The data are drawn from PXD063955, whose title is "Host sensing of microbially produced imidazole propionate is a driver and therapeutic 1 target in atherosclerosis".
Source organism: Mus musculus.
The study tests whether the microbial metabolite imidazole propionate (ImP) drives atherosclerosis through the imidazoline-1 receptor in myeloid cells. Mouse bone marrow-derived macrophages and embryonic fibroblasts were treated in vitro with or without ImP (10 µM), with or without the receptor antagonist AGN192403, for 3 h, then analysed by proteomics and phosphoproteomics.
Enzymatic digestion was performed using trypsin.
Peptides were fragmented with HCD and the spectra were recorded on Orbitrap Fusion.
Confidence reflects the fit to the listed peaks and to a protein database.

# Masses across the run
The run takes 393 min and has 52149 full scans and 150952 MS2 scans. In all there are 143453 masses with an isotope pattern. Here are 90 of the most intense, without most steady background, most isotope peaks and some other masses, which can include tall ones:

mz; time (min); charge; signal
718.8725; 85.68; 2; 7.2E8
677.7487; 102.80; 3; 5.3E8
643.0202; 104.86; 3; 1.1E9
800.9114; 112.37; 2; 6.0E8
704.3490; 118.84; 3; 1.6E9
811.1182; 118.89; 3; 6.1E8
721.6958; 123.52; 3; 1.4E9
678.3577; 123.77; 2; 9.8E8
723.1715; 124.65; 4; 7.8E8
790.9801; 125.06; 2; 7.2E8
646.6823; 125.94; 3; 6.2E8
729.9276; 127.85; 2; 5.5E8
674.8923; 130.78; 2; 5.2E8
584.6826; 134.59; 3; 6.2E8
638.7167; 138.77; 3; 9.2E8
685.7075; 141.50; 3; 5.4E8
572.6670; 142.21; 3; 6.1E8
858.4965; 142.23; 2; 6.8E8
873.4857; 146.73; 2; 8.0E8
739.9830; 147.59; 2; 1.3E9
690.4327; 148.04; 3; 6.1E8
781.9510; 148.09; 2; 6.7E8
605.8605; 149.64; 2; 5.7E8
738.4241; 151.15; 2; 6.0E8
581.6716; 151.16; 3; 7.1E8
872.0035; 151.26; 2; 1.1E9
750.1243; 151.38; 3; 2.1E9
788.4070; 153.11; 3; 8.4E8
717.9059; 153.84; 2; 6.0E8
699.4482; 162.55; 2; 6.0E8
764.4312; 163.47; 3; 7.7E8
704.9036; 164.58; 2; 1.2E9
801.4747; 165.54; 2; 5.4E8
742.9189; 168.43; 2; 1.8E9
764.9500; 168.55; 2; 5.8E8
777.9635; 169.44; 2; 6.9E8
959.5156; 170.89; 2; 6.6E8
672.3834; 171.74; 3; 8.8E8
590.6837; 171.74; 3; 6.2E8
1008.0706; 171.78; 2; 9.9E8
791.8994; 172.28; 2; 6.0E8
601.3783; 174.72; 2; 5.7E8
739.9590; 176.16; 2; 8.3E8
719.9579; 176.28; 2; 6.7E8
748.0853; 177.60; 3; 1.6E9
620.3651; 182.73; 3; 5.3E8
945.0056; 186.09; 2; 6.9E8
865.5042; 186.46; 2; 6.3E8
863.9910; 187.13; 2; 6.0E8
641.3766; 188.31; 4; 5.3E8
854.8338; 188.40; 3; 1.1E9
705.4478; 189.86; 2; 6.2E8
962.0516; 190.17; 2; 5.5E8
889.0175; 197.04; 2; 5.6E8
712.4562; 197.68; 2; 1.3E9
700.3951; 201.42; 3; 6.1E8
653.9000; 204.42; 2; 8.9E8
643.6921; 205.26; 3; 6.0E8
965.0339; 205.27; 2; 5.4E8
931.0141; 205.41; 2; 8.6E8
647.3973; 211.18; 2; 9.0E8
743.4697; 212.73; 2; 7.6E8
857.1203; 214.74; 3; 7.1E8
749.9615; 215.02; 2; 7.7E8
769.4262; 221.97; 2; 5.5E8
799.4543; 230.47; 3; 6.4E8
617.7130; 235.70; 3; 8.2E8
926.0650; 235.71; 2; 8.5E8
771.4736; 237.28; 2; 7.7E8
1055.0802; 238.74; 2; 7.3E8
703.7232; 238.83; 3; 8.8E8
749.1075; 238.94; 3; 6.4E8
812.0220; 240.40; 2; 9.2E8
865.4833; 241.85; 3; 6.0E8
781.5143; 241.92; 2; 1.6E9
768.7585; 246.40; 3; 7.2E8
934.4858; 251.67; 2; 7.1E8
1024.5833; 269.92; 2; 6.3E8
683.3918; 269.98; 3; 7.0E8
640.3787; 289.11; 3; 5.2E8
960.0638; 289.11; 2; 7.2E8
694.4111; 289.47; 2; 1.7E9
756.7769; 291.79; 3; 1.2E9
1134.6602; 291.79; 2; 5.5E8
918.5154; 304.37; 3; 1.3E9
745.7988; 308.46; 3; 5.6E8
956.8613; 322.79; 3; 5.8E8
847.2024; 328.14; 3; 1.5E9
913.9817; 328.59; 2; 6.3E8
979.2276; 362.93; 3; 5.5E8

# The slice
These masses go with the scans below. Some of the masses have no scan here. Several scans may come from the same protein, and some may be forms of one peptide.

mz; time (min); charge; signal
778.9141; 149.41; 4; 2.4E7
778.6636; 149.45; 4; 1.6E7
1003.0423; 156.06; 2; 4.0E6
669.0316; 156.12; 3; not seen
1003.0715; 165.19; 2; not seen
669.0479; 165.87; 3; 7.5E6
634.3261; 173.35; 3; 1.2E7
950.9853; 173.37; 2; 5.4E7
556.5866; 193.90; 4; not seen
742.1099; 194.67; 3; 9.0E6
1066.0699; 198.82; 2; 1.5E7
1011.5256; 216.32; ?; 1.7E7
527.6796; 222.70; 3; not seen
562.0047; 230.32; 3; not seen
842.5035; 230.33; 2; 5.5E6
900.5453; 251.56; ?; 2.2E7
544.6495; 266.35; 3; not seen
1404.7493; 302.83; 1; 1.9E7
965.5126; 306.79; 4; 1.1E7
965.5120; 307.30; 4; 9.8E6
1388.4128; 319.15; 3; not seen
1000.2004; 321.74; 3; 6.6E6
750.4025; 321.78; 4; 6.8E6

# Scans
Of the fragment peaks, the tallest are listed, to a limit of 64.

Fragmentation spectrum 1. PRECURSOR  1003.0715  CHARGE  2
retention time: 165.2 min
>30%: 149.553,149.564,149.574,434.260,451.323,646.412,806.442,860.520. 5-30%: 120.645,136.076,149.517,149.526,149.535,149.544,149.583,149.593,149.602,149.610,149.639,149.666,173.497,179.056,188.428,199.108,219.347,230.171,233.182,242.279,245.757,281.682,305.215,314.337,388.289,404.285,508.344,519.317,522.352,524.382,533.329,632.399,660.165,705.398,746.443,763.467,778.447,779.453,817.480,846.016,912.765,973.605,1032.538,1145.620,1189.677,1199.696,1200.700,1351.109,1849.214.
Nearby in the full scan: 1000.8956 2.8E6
Marked peaks: 305.22 [whole tag]; 434.26 [b1]; 451.32 [y1]; 533.33 [b2]; 646.41 [b3]; 746.44 [y5-NH3]; 763.47 [y5]; 778.45 [a4]; 806.44 [b4]; 860.52 [y6]; 973.61 [y7]; 1032.54 [b6]; 1145.62 [b7]; 1199.70 [y9]; 1200.70 [y9 isotope]
Putative peptide: [TMTpro]-EVLC[Carbamidomethyl]PELPPGSAK[TMTpro], probability 99%
From: Cellular tumor antigen p53 (Tp53, P02340)

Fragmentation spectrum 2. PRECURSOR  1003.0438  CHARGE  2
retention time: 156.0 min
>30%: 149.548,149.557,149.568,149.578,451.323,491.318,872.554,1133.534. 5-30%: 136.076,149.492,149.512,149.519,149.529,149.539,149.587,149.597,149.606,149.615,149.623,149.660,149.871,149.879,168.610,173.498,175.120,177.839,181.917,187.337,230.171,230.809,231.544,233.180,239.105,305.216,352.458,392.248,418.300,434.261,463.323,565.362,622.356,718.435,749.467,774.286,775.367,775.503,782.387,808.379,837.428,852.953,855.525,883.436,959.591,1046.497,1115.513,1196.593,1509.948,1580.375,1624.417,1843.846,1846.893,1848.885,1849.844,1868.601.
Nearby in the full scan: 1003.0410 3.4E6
Marked peaks: 136.08 [imm(Y)]; 305.22 [whole tag]; 392.25 [b1]; 451.32 [y1]; 463.32 [a2]; 491.32 [b2]; 565.36 [y2]; 622.36 [b3]; 775.50 [y4]; 782.39 [b4]; 855.53 [y5-NH3]; 872.55 [y5]; 883.44 [b5]; 959.59 [y6]; 1046.50 [b6]; 1115.51 [b7-H2O]; 1133.53 [b7]
Putative peptide: [TMTpro]-SVMC[Carbamidomethyl]TYSPPLNK[TMTpro], probability 99%
From: Cellular tumor antigen p53 (Tp53, P02340)

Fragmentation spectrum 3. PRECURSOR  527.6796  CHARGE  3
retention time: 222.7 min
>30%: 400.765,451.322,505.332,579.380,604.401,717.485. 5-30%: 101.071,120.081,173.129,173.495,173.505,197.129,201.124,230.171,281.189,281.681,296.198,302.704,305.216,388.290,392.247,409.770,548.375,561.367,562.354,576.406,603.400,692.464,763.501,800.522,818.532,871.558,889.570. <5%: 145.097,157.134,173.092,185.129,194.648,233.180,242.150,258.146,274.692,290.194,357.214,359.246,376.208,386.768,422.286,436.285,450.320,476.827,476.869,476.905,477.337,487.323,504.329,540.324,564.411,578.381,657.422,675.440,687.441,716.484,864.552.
Marked peaks: 101.07 [imm(Q)]; 145.10 [int TA-CO]; 157.13 [int AL-CO]; 173.09 [int TA]; 185.13 [int AL]; 242.15 [int LQ]; 281.68 [y2-NH3++]; 290.19 [y2++]; 305.22 [whole tag]; 392.25 [b1]; 451.32 [y1]; 477.34 [a2]; 487.32 [b2-H2O]; 505.33 [b2]; 561.37 [y2-H2O]; 562.35 [y2-NH3]; 576.41 [a3]; 579.38 [y2]; 604.40 [b3]; 675.44 [y3-NH3]; 692.46 [y3]; 717.49 [b4]; 763.50 [y4]; 800.52 [b5-H2O]; 818.53 [b5]; 864.55 [y5]; 871.56 [b6-H2O]; 889.57 [b6]
Putative peptide: [TMTpro]-SLVLTALQK[TMTpro], probability 99%
From: Importin-4 (Ipo4, Q8VI75)

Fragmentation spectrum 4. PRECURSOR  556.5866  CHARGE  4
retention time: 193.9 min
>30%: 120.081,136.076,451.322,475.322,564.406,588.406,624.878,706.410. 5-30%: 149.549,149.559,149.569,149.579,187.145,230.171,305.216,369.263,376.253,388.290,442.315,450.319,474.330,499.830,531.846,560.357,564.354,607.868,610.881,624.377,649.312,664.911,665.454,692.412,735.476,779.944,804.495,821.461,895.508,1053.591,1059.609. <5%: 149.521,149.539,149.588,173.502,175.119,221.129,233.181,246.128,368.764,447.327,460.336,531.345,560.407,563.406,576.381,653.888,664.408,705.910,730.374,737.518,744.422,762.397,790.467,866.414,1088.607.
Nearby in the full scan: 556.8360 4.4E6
Marked peaks: 120.08 [imm(F)]; 136.08 [imm(Y)]; 305.22 [whole tag]; 369.26 [b1++]; 451.32 [y1]; 474.33 [b3++]; 531.85 [b4++]; 560.36 [b5++]; 564.41 [y2]; 624.88 [b6++]; 665.45 [y3]; 706.41 [b7++]; 737.52 [b1]; 779.94 [b8++]; 821.46 [b9-H2O++]
Putative peptide: [TMTpro]-K[TMTpro]PLDGEYFTLK[TMTpro], probability 99%
From: Cellular tumor antigen p53 (Tp53, P02340)

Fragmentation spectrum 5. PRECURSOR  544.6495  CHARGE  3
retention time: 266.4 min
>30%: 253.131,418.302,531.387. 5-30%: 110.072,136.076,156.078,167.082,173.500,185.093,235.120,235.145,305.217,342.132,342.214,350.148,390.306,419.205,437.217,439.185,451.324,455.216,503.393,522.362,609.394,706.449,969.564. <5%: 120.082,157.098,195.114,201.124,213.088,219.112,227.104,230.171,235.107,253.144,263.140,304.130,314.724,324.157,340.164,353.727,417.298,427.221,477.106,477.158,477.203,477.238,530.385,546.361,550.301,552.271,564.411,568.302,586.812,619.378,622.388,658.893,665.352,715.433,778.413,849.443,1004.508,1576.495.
Marked peaks: 110.07 [imm(H)]; 156.08 [y1]; 157.10 [int PS-CO]; 167.08 [int PS-H2O]; 185.09 [int PS]; 195.11 [int PP]; 219.11 [y4++]; 227.10 [int PE]; 235.12 [y2-H2O]; 253.13 [y2]; 305.22 [whole tag]; 324.16 [int PPE]; 340.16 [y3]; 342.13 [int PED]; 390.31 [a1]; 418.30 [b1]; 419.21 [y4-H2O]; 437.22 [y4]; 439.19 [int PPED]; 455.22 [int PEDI]; 503.39 [a2]; 531.39 [b2]; 550.30 [y5]; 552.27 [int PPEDI]; 568.30 [int PEDIL]; 665.35 [int PPEDIL]; 778.41 [y7]; 969.56 [b6]; 1004.51 [y9]
Putative peptide: [TMTpro]-LLPPEDILPSPH, probability 99%
From: Cellular tumor antigen p53 (Tp53, P02340)

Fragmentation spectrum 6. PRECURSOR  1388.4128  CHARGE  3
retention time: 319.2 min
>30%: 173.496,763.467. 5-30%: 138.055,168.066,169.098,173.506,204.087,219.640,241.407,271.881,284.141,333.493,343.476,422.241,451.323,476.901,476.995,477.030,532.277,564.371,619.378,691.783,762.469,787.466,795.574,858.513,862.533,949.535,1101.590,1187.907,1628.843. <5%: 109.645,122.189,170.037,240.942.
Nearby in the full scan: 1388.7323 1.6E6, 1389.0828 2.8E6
Marked peaks: 422.24 [int PGPVA]; 451.32 [y1]; 532.28 [int PLSSF]; 619.38 [b4]; 763.47 [y4]; 787.47 [b6]; 858.51 [b7]; 862.53 [y5]; 1101.59 [b9]; 1628.84 [b14]
Putative peptide: [TMTpro]-VSGAPAAQDPVTETPGPVAPAPATPWPLSSFVPSQK[TMTpro], probability 60%
From: Cellular tumor antigen p53 (Tp53, P02340), if the peptide is right

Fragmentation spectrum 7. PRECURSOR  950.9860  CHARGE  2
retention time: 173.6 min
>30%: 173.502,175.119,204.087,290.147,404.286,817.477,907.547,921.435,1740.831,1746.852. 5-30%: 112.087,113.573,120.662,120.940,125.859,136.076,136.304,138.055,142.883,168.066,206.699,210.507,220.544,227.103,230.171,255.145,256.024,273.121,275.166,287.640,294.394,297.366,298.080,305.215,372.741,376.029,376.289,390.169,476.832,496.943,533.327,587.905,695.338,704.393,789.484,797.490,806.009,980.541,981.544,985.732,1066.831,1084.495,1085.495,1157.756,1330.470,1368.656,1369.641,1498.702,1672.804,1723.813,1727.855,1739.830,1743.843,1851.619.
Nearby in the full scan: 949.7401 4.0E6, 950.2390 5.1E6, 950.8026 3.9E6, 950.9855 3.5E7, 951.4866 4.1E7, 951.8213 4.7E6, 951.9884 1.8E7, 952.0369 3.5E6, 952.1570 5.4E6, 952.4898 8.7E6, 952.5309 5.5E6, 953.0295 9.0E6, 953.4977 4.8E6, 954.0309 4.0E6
Marked peaks: 112.09 [imm(R-NH3)]; 136.08 [imm(Y)]; 175.12 [y1]; 273.12 [y2-NH3]; 290.15 [y2]; 305.22 [whole tag]; 376.29 [a1]; 390.17 [int YPE]; 404.29 [b1]; 533.33 [b2]; 695.34 [y5]; 704.39 [b4]; 789.48 [a5]; 817.48 [b5]; 921.44 [y7]; 980.54 [b6]; 981.54 [b6 isotope]; 1084.50 [y8]; 1368.66 [y11]
Putative peptide: [TMTpro]-VEGNLYPEYLEDR, probability 99%
From: Cellular tumor antigen p53 (Tp53, P02340)

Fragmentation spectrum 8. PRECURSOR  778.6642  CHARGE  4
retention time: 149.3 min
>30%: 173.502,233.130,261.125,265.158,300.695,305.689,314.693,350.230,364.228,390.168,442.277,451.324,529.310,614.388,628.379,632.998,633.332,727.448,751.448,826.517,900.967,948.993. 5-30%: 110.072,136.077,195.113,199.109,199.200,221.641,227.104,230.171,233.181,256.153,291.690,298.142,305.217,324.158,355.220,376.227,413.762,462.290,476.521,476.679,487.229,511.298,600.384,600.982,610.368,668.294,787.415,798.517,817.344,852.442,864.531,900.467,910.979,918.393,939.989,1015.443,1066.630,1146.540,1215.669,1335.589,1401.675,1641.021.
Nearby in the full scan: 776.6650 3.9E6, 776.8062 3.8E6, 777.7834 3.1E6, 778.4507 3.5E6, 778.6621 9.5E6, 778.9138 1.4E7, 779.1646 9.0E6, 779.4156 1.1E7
Marked peaks: 110.07 [imm(H)]; 136.08 [imm(Y)]; 195.11 [int PP]; 199.11 [int EP-CO]; 221.64 [b1++]; 227.10 [int EP]; 233.13 [int PY-CO]; 256.15 [b2-H2O++]; 261.13 [int PY]; 265.16 [b2++]; 298.14 [int PEA]; 305.22 [whole tag]; 305.69 [b3-H2O++]; 314.69 [b3++]; 324.16 [int EPP]; 355.22 [b4-H2O++]; 364.23 [b4++]; 376.23 [y3++]; 390.17 [int PYE]; 413.76 [b5++]; 442.28 [b1]; 451.32 [y1]; 462.29 [b6++]; 511.30 [b2-H2O]; 529.31 [b2]; 600.38 [a3]; 610.37 [b3-H2O]; 614.39 [y2]; 628.38 [b3]; 633.00 [y14+++]; 633.33 [y14+++ isotope]; 727.45 [b4]; 751.45 [y3]; 787.42 [y11++]; 798.52 [a5]; 826.52 [b5]; 864.53 [y4]; 900.47 [y13++]; 939.99 [y14-H2O++]; 948.99 [y14++]; 1066.63 [y6]; 1215.67 [b8]
Putative peptide: [TMTpro]-HSVVVPYEPPEAGSEYTTIHYK[TMTpro], probability 99%
From: Cellular tumor antigen p53 (Tp53, P02340)

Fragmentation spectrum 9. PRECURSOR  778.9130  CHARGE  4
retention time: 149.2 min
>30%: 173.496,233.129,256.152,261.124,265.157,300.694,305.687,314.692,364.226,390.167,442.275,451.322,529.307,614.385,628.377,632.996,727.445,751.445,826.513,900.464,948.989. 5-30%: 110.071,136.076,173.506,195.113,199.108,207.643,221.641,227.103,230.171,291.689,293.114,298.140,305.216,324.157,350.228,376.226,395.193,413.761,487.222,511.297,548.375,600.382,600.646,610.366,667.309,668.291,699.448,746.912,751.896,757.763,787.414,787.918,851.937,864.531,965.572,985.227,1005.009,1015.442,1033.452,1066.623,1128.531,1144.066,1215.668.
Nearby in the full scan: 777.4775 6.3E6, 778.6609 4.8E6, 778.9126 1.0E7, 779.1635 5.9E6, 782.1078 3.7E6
Marked peaks: 110.07 [imm(H)]; 136.08 [imm(Y)]; 195.11 [int PP]; 199.11 [int EP-CO]; 221.64 [b1++]; 227.10 [int EP]; 233.13 [int PY-CO]; 256.15 [b2-H2O++]; 261.12 [int PY]; 265.16 [b2++]; 293.11 [int YE]; 298.14 [int PEA]; 305.22 [whole tag]; 305.69 [b3-H2O++]; 314.69 [b3++]; 324.16 [int EPP]; 364.23 [b4++]; 376.23 [y3++]; 390.17 [int PYE]; 395.19 [int PPEA]; 413.76 [b5++]; 442.28 [b1]; 451.32 [y1]; 487.22 [int PYEP]; 511.30 [b2-H2O]; 529.31 [b2]; 600.38 [a3]; 600.65 [y13+++]; 610.37 [b3-H2O]; 614.39 [y2]; 628.38 [b3]; 633.00 [y14+++]; 699.45 [a4]; 727.45 [b4]; 751.45 [y3]; 751.90 [y10++]; 787.41 [y11++]; 787.92 [y11++ isotope]; 826.51 [b5]; 851.94 [y12++]; 864.53 [y4]; 900.46 [y13++]; 948.99 [y14++]; 965.57 [y5]; 1066.62 [y6]; 1215.67 [b8]
Putative peptide: [TMTpro]-HSVVVPYEPPEAGSEYTTIHYK[TMTpro] selected as M+1, probability 99%
From: Cellular tumor antigen p53 (Tp53, P02340)

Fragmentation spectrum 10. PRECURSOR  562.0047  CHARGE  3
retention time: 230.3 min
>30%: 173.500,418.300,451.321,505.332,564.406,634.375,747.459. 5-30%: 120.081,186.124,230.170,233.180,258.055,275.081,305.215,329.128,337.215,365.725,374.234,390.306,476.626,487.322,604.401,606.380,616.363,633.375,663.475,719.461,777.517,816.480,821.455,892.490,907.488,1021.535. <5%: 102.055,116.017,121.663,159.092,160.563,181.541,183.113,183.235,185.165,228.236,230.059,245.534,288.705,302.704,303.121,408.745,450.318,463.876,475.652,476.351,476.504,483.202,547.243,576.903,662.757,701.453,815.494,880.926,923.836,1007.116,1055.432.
Marked peaks: 102.06 [imm(E)]; 275.08 [int C[Carbamidomethyl]N]; 305.22 [whole tag]; 390.31 [a1]; 418.30 [b1]; 451.32 [y1]; 487.32 [b2-H2O]; 505.33 [b2]; 564.41 [y2]; 606.38 [a3]; 616.36 [b3-H2O]; 634.38 [b3]; 663.48 [y3]; 719.46 [a4]; 747.46 [b4]; 777.52 [y4]; 907.49 [b5]; 1021.54 [b6]
Putative peptide: [TMTpro]-LSELC[Carbamidomethyl]NVLK[TMTpro], probability 99%
From: Importin-4 (Ipo4, Q8VI75)

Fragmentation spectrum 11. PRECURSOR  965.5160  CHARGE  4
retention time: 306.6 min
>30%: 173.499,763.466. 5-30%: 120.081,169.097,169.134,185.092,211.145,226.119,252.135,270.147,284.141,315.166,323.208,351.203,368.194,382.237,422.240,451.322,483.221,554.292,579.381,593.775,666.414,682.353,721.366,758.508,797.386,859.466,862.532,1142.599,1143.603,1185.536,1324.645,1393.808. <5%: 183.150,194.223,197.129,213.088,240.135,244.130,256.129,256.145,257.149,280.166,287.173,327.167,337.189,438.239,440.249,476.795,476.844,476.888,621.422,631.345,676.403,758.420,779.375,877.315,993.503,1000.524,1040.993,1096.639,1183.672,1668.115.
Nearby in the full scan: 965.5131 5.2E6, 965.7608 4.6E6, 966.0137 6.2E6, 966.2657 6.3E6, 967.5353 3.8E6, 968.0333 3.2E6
Marked peaks: 120.08 [imm(F)]; 169.10 [b2-H2O]; 169.13 [int PV-CO]; 183.15 [int PL-CO]; 185.09 [int PS]; 197.13 [int PV]; 211.15 [int PL]; 213.09 [int DP]; 226.12 [b3-H2O]; 240.14 [int APA]; 244.13 [b3]; 252.14 [int PGP]; 256.13 [int TPG]; 256.15 [int PW-CO]; 270.15 [int PAT]; 284.14 [int PW]; 287.17 [a4]; 315.17 [b4]; 337.19 [int APAP]; 351.20 [int PGPV]; 368.19 [int PAAQ]; 382.24 [y4++]; 422.24 [int PGPVA]; 438.24 [int PAPAT]; 451.32 [y1]; 483.22 [int PAAQD]; 554.29 [b7]; 579.38 [y2]; 631.35 [int PLSSFV]; 666.41 [y3]; 682.35 [b8]; 763.47 [y4]; 779.38 [b9-H2O]; 797.39 [b9]; 862.53 [y5]; 993.50 [b11]; 1096.64 [y7]; 1183.67 [y8]; 1324.65 [b14]; 1393.81 [y10]
Putative peptide: VSGAPAAQDPVTETPGPVAPAPATPWPLSSFVPSQK[TMTpro], probability 90%
From: Cellular tumor antigen p53 (Tp53, P02340)

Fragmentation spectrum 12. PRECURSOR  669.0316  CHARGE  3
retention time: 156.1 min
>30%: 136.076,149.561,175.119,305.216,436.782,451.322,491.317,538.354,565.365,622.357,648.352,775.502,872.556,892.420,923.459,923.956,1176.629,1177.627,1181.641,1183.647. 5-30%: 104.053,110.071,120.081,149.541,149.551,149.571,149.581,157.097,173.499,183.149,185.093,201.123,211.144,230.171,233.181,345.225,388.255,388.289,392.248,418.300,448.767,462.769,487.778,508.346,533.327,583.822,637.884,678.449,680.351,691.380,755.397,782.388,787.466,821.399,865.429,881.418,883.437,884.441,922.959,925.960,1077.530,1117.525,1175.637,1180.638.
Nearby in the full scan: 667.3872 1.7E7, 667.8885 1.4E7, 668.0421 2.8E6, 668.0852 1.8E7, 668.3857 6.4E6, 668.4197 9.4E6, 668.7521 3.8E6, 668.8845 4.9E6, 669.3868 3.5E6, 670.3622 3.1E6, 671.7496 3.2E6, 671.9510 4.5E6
The same neutral mass as scan 2, at another charge and at about the same time. Shared peaks include that scan's b2, b3, b4, b5, y1, y2, y4 and y5.
Marked peaks: 104.05 [imm(M)]; 136.08 [imm(Y)]; 305.22 [whole tag]; 388.26 [y4++]; 392.25 [b1]; 436.78 [y5++]; 451.32 [y1]; 491.32 [b2]; 565.37 [y2]; 622.36 [b3]; 678.45 [y3]; 775.50 [y4]; 782.39 [b4]; 865.43 [b5-H2O]; 872.56 [y5]; 883.44 [b5]
Putative peptide: [TMTpro]-SVMC[Carbamidomethyl]TYSPPLNK[TMTpro], probability 99%
From: Cellular tumor antigen p53 (Tp53, P02340)

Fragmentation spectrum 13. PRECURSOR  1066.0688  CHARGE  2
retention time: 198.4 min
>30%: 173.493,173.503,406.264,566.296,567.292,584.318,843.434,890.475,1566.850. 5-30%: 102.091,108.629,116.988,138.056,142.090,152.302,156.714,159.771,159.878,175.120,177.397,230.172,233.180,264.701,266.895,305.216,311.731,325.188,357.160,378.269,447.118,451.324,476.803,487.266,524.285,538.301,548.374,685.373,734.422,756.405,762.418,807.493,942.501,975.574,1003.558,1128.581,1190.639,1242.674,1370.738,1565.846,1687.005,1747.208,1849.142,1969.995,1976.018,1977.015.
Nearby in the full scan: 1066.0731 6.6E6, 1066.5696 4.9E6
Marked peaks: 175.12 [y1]; 305.22 [whole tag]; 325.19 [int PVQ]; 357.16 [int C[Carbamidomethyl]PV]; 378.27 [a1]; 406.26 [b1]; 487.27 [y5]; 538.30 [a2]; 566.30 [b2]; 567.29 [y6-NH3]; 584.32 [y6]; 685.37 [y7]; 734.42 [a4]; 756.41 [y8]; 762.42 [b4]; 843.43 [y9]; 890.48 [b5]; 942.50 [y10]; 1003.56 [b6]; 1128.58 [y11]; 1565.85 [y15]; 1566.85 [y15 isotope]
Putative peptide: [TMTpro]-TC[Carbamidomethyl]PVQLWVSATPPAGSR, probability 99%
From: Cellular tumor antigen p53 (Tp53, P02340)

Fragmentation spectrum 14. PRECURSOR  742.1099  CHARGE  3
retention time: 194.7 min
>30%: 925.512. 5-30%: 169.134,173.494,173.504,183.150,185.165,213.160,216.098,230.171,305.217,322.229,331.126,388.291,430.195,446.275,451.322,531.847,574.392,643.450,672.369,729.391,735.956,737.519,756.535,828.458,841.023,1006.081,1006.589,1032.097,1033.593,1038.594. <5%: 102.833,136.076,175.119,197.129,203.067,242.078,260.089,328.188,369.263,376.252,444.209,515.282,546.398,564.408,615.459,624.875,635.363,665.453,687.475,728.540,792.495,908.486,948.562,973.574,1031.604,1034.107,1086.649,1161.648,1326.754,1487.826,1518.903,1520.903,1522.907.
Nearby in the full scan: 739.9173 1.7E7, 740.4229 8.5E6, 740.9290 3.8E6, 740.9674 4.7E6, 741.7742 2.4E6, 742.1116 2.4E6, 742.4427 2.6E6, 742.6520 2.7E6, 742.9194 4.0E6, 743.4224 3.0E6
Marked peaks: 136.08 [imm(Y)]; 305.22 [whole tag]; 369.26 [b1++]; 451.32 [y1]; 531.85 [b4++]; 546.40 [y2-H2O]; 564.41 [y2]; 624.88 [b6++]; 665.45 [y3]; 737.52 [b1]; 1161.65 [y7]
Putative peptide: [TMTpro]-K[TMTpro]PLDGEYFTLK[TMTpro] selected as M+1, probability 75%
From: Cellular tumor antigen p53 (Tp53, P02340), if the peptide is right

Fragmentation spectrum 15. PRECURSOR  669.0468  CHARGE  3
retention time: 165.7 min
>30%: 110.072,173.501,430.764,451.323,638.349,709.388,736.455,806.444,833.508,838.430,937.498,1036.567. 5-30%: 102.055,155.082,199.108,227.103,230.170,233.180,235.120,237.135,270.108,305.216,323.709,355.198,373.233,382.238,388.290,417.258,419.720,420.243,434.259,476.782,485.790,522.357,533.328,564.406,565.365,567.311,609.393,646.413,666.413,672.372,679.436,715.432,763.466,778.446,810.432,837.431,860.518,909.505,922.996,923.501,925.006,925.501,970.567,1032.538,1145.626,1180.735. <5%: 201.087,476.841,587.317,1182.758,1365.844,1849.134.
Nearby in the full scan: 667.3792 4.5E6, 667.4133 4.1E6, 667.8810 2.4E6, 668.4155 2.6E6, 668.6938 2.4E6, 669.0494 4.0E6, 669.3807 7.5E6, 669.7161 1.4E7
Same neutral mass as scan 1, at another charge. Shared peaks include scan 1's b2, b3, b4, b6, b7, y1, y5 and y6.
Marked peaks: 102.06 [imm(E)]; 305.22 [whole tag]; 373.23 [y5-H2O++]; 382.24 [y5++]; 430.76 [y6++]; 434.26 [b1]; 451.32 [y1]; 522.36 [y2]; 533.33 [b2]; 609.39 [y3]; 646.41 [b3]; 666.41 [y4]; 763.47 [y5]; 778.45 [a4]; 806.44 [b4]; 860.52 [y6]; 1032.54 [b6]; 1145.63 [b7]
Putative peptide: [TMTpro]-EVLC[Carbamidomethyl]PELPPGSAK[TMTpro], probability 99%
From: Cellular tumor antigen p53 (Tp53, P02340)
Probably co-isolated: [TMTpro]-DFAAEVVHPGDLK[TMTpro] (3+), giving 564.41 [y2]; 567.31 [b2]; 638.35 [b3]; 679.44 [y3]; 709.39 [b4]; 736.46 [y4]; 833.51 [y5]; 838.43 [b5]; 937.50 [b6]; 970.57 [y6]; 1036.57 [b7]

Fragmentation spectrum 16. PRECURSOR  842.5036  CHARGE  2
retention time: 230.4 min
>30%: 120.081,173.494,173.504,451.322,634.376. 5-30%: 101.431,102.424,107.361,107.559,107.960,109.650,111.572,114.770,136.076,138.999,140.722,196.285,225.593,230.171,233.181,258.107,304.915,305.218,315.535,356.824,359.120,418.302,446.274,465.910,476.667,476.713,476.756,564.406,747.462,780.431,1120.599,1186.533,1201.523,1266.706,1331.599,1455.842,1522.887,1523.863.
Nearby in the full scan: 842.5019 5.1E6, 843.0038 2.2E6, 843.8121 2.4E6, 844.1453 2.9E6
Same neutral mass as scan 10, in a different charge state and at about the same time. The peaks in common include scan 10's b1, b3, b4, y1 and y2.
Marked peaks: 305.22 [whole tag]; 418.30 [b1]; 451.32 [y1]; 564.41 [y2]; 634.38 [b3]; 747.46 [b4]; 1120.60 [b7]; 1266.71 [y8]
Putative peptide: [TMTpro]-LSELC[Carbamidomethyl]NVLK[TMTpro], probability 98%
From: Importin-4 (Ipo4, Q8VI75)

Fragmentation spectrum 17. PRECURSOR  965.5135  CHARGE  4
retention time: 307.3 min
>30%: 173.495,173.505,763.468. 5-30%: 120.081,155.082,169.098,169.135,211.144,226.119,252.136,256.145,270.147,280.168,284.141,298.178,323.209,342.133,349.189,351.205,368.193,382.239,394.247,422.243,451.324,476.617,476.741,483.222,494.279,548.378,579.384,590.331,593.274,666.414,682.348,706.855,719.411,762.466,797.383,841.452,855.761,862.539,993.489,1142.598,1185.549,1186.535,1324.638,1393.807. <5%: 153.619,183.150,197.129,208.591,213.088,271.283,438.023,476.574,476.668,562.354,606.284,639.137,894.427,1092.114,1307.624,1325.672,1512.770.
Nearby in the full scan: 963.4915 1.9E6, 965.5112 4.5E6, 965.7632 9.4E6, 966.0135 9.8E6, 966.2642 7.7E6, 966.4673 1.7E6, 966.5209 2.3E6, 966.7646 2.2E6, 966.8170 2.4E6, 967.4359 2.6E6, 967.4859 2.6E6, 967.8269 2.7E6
The same precursor as scan 11. The peaks in common include scan 11's b14, y1, y2, y3, y4, y4++, y5 and y10.
Marked peaks: 120.08 [imm(F)]; 169.10 [b2-H2O]; 226.12 [b3-H2O]; 252.14 [int PGP]; 270.15 [int PAT]; 280.17 [int PVT-H2O]; 298.18 [int PVT]; 351.21 [int PGPV]; 368.19 [int PAAQ]; 382.24 [y4++]; 422.24 [int PGPVA]; 451.32 [y1]; 483.22 [int PAAQD]; 494.28 [int PWPL]; 562.35 [y2-NH3]; 579.38 [y2]; 666.41 [y3]; 682.35 [b8]; 763.47 [y4]; 797.38 [b9]; 862.54 [y5]; 894.43 [b10]; 993.49 [b11]; 1307.62 [b14-NH3]; 1324.64 [b14]; 1393.81 [y10]
Putative peptide: VSGAPAAQDPVTETPGPVAPAPATPWPLSSFVPSQK[TMTpro], probability 90%
From: Cellular tumor antigen p53 (Tp53, P02340)

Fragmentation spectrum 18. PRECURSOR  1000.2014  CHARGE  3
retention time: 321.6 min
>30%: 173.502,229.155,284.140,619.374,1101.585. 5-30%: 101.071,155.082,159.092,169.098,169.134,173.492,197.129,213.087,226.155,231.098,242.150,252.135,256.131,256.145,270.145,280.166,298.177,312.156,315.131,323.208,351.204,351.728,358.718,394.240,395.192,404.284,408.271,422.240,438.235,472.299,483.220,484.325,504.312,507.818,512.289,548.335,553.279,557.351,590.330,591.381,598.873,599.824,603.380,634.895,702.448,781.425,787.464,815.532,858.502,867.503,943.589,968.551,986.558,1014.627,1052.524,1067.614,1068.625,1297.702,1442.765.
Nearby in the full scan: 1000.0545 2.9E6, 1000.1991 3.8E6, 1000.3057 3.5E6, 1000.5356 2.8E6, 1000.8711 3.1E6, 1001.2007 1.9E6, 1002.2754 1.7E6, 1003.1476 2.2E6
Marked peaks: 101.07 [imm(Q)]; 159.09 [imm(W)]; 229.16 [y2]; 252.14 [int PGP]; 256.13 [int TPG]; 270.15 [int PAT]; 280.17 [int PVT-H2O]; 298.18 [int PVT]; 312.16 [int DPV]; 315.13 [int AQD]; 351.20 [int PGPV]; 404.28 [b1]; 422.24 [int PGPVA]; 438.24 [int PAPAT]; 483.22 [int PAAQD]; 512.29 [y4]; 548.34 [b3]; 553.28 [int PATPW]; 591.38 [a4]; 619.37 [b4]; 781.43 [y7]; 787.46 [b6]; 858.50 [b7]; 968.55 [b8-H2O]; 986.56 [b8]; 1101.59 [b9]; 1297.70 [b11]
Putative peptide: [TMTpro]-VSGAPAAQDPVTETPGPVAPAPATPWPL, probability 90%
From: Cellular tumor antigen p53 (Tp53, P02340)

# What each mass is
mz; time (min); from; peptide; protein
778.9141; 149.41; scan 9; [TMTpro]-HSVVVPYEPPEAGSEYTTIHYK[TMTpro] selected as M+1; Tp53
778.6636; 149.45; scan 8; [TMTpro]-HSVVVPYEPPEAGSEYTTIHYK[TMTpro]; Tp53
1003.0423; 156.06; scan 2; [TMTpro]-SVMC[Carbamidomethyl]TYSPPLNK[TMTpro]; Tp53
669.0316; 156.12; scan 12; [TMTpro]-SVMC[Carbamidomethyl]TYSPPLNK[TMTpro]; Tp53
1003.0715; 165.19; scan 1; [TMTpro]-EVLC[Carbamidomethyl]PELPPGSAK[TMTpro]; Tp53
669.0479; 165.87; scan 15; [TMTpro]-EVLC[Carbamidomethyl]PELPPGSAK[TMTpro]; Tp53
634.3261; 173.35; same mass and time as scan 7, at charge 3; [TMTpro]-VEGNLYPEYLEDR; Tp53
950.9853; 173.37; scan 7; [TMTpro]-VEGNLYPEYLEDR; Tp53
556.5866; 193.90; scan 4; [TMTpro]-K[TMTpro]PLDGEYFTLK[TMTpro]; Tp53
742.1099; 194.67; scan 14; [TMTpro]-K[TMTpro]PLDGEYFTLK[TMTpro] selected as M+1 (uncertain); Tp53, if the peptide is right
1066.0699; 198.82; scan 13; [TMTpro]-TC[Carbamidomethyl]PVQLWVSATPPAGSR; Tp53
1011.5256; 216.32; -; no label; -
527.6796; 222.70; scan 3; [TMTpro]-SLVLTALQK[TMTpro]; Ipo4
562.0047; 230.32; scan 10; [TMTpro]-LSELC[Carbamidomethyl]NVLK[TMTpro]; Ipo4
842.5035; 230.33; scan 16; [TMTpro]-LSELC[Carbamidomethyl]NVLK[TMTpro]; Ipo4
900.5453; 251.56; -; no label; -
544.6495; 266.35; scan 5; [TMTpro]-LLPPEDILPSPH; Tp53
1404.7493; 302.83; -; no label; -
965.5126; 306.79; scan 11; VSGAPAAQDPVTETPGPVAPAPATPWPLSSFVPSQK[TMTpro]; Tp53
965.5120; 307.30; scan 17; VSGAPAAQDPVTETPGPVAPAPATPWPLSSFVPSQK[TMTpro]; Tp53
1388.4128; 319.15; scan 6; [TMTpro]-VSGAPAAQDPVTETPGPVAPAPATPWPLSSFVPSQK[TMTpro] (uncertain); Tp53, if the peptide is right
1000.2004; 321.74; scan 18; [TMTpro]-VSGAPAAQDPVTETPGPVAPAPATPWPL; Tp53
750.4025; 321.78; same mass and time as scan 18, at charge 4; [TMTpro]-VSGAPAAQDPVTETPGPVAPAPATPWPL; Tp53

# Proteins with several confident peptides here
- Scans 1, 2, 4, 5, 7, 8, 9, 11, 12, 13, 15, 17 and 18: 9 peptides of Cellular tumor antigen p53 (Tp53, P02340). These scans cover residues 28-39, 63-98, 118-129, 137-153, 194-206, 211-232, 290-302 and 318-328 of its 390 residues. Scans 6 and 14 may belong here too.
- Scans 3, 10 and 16: 2 peptides of Importin-4 (Ipo4, Q8VI75). These scans cover residues 82-90 and 795-803 of its 1082 residues.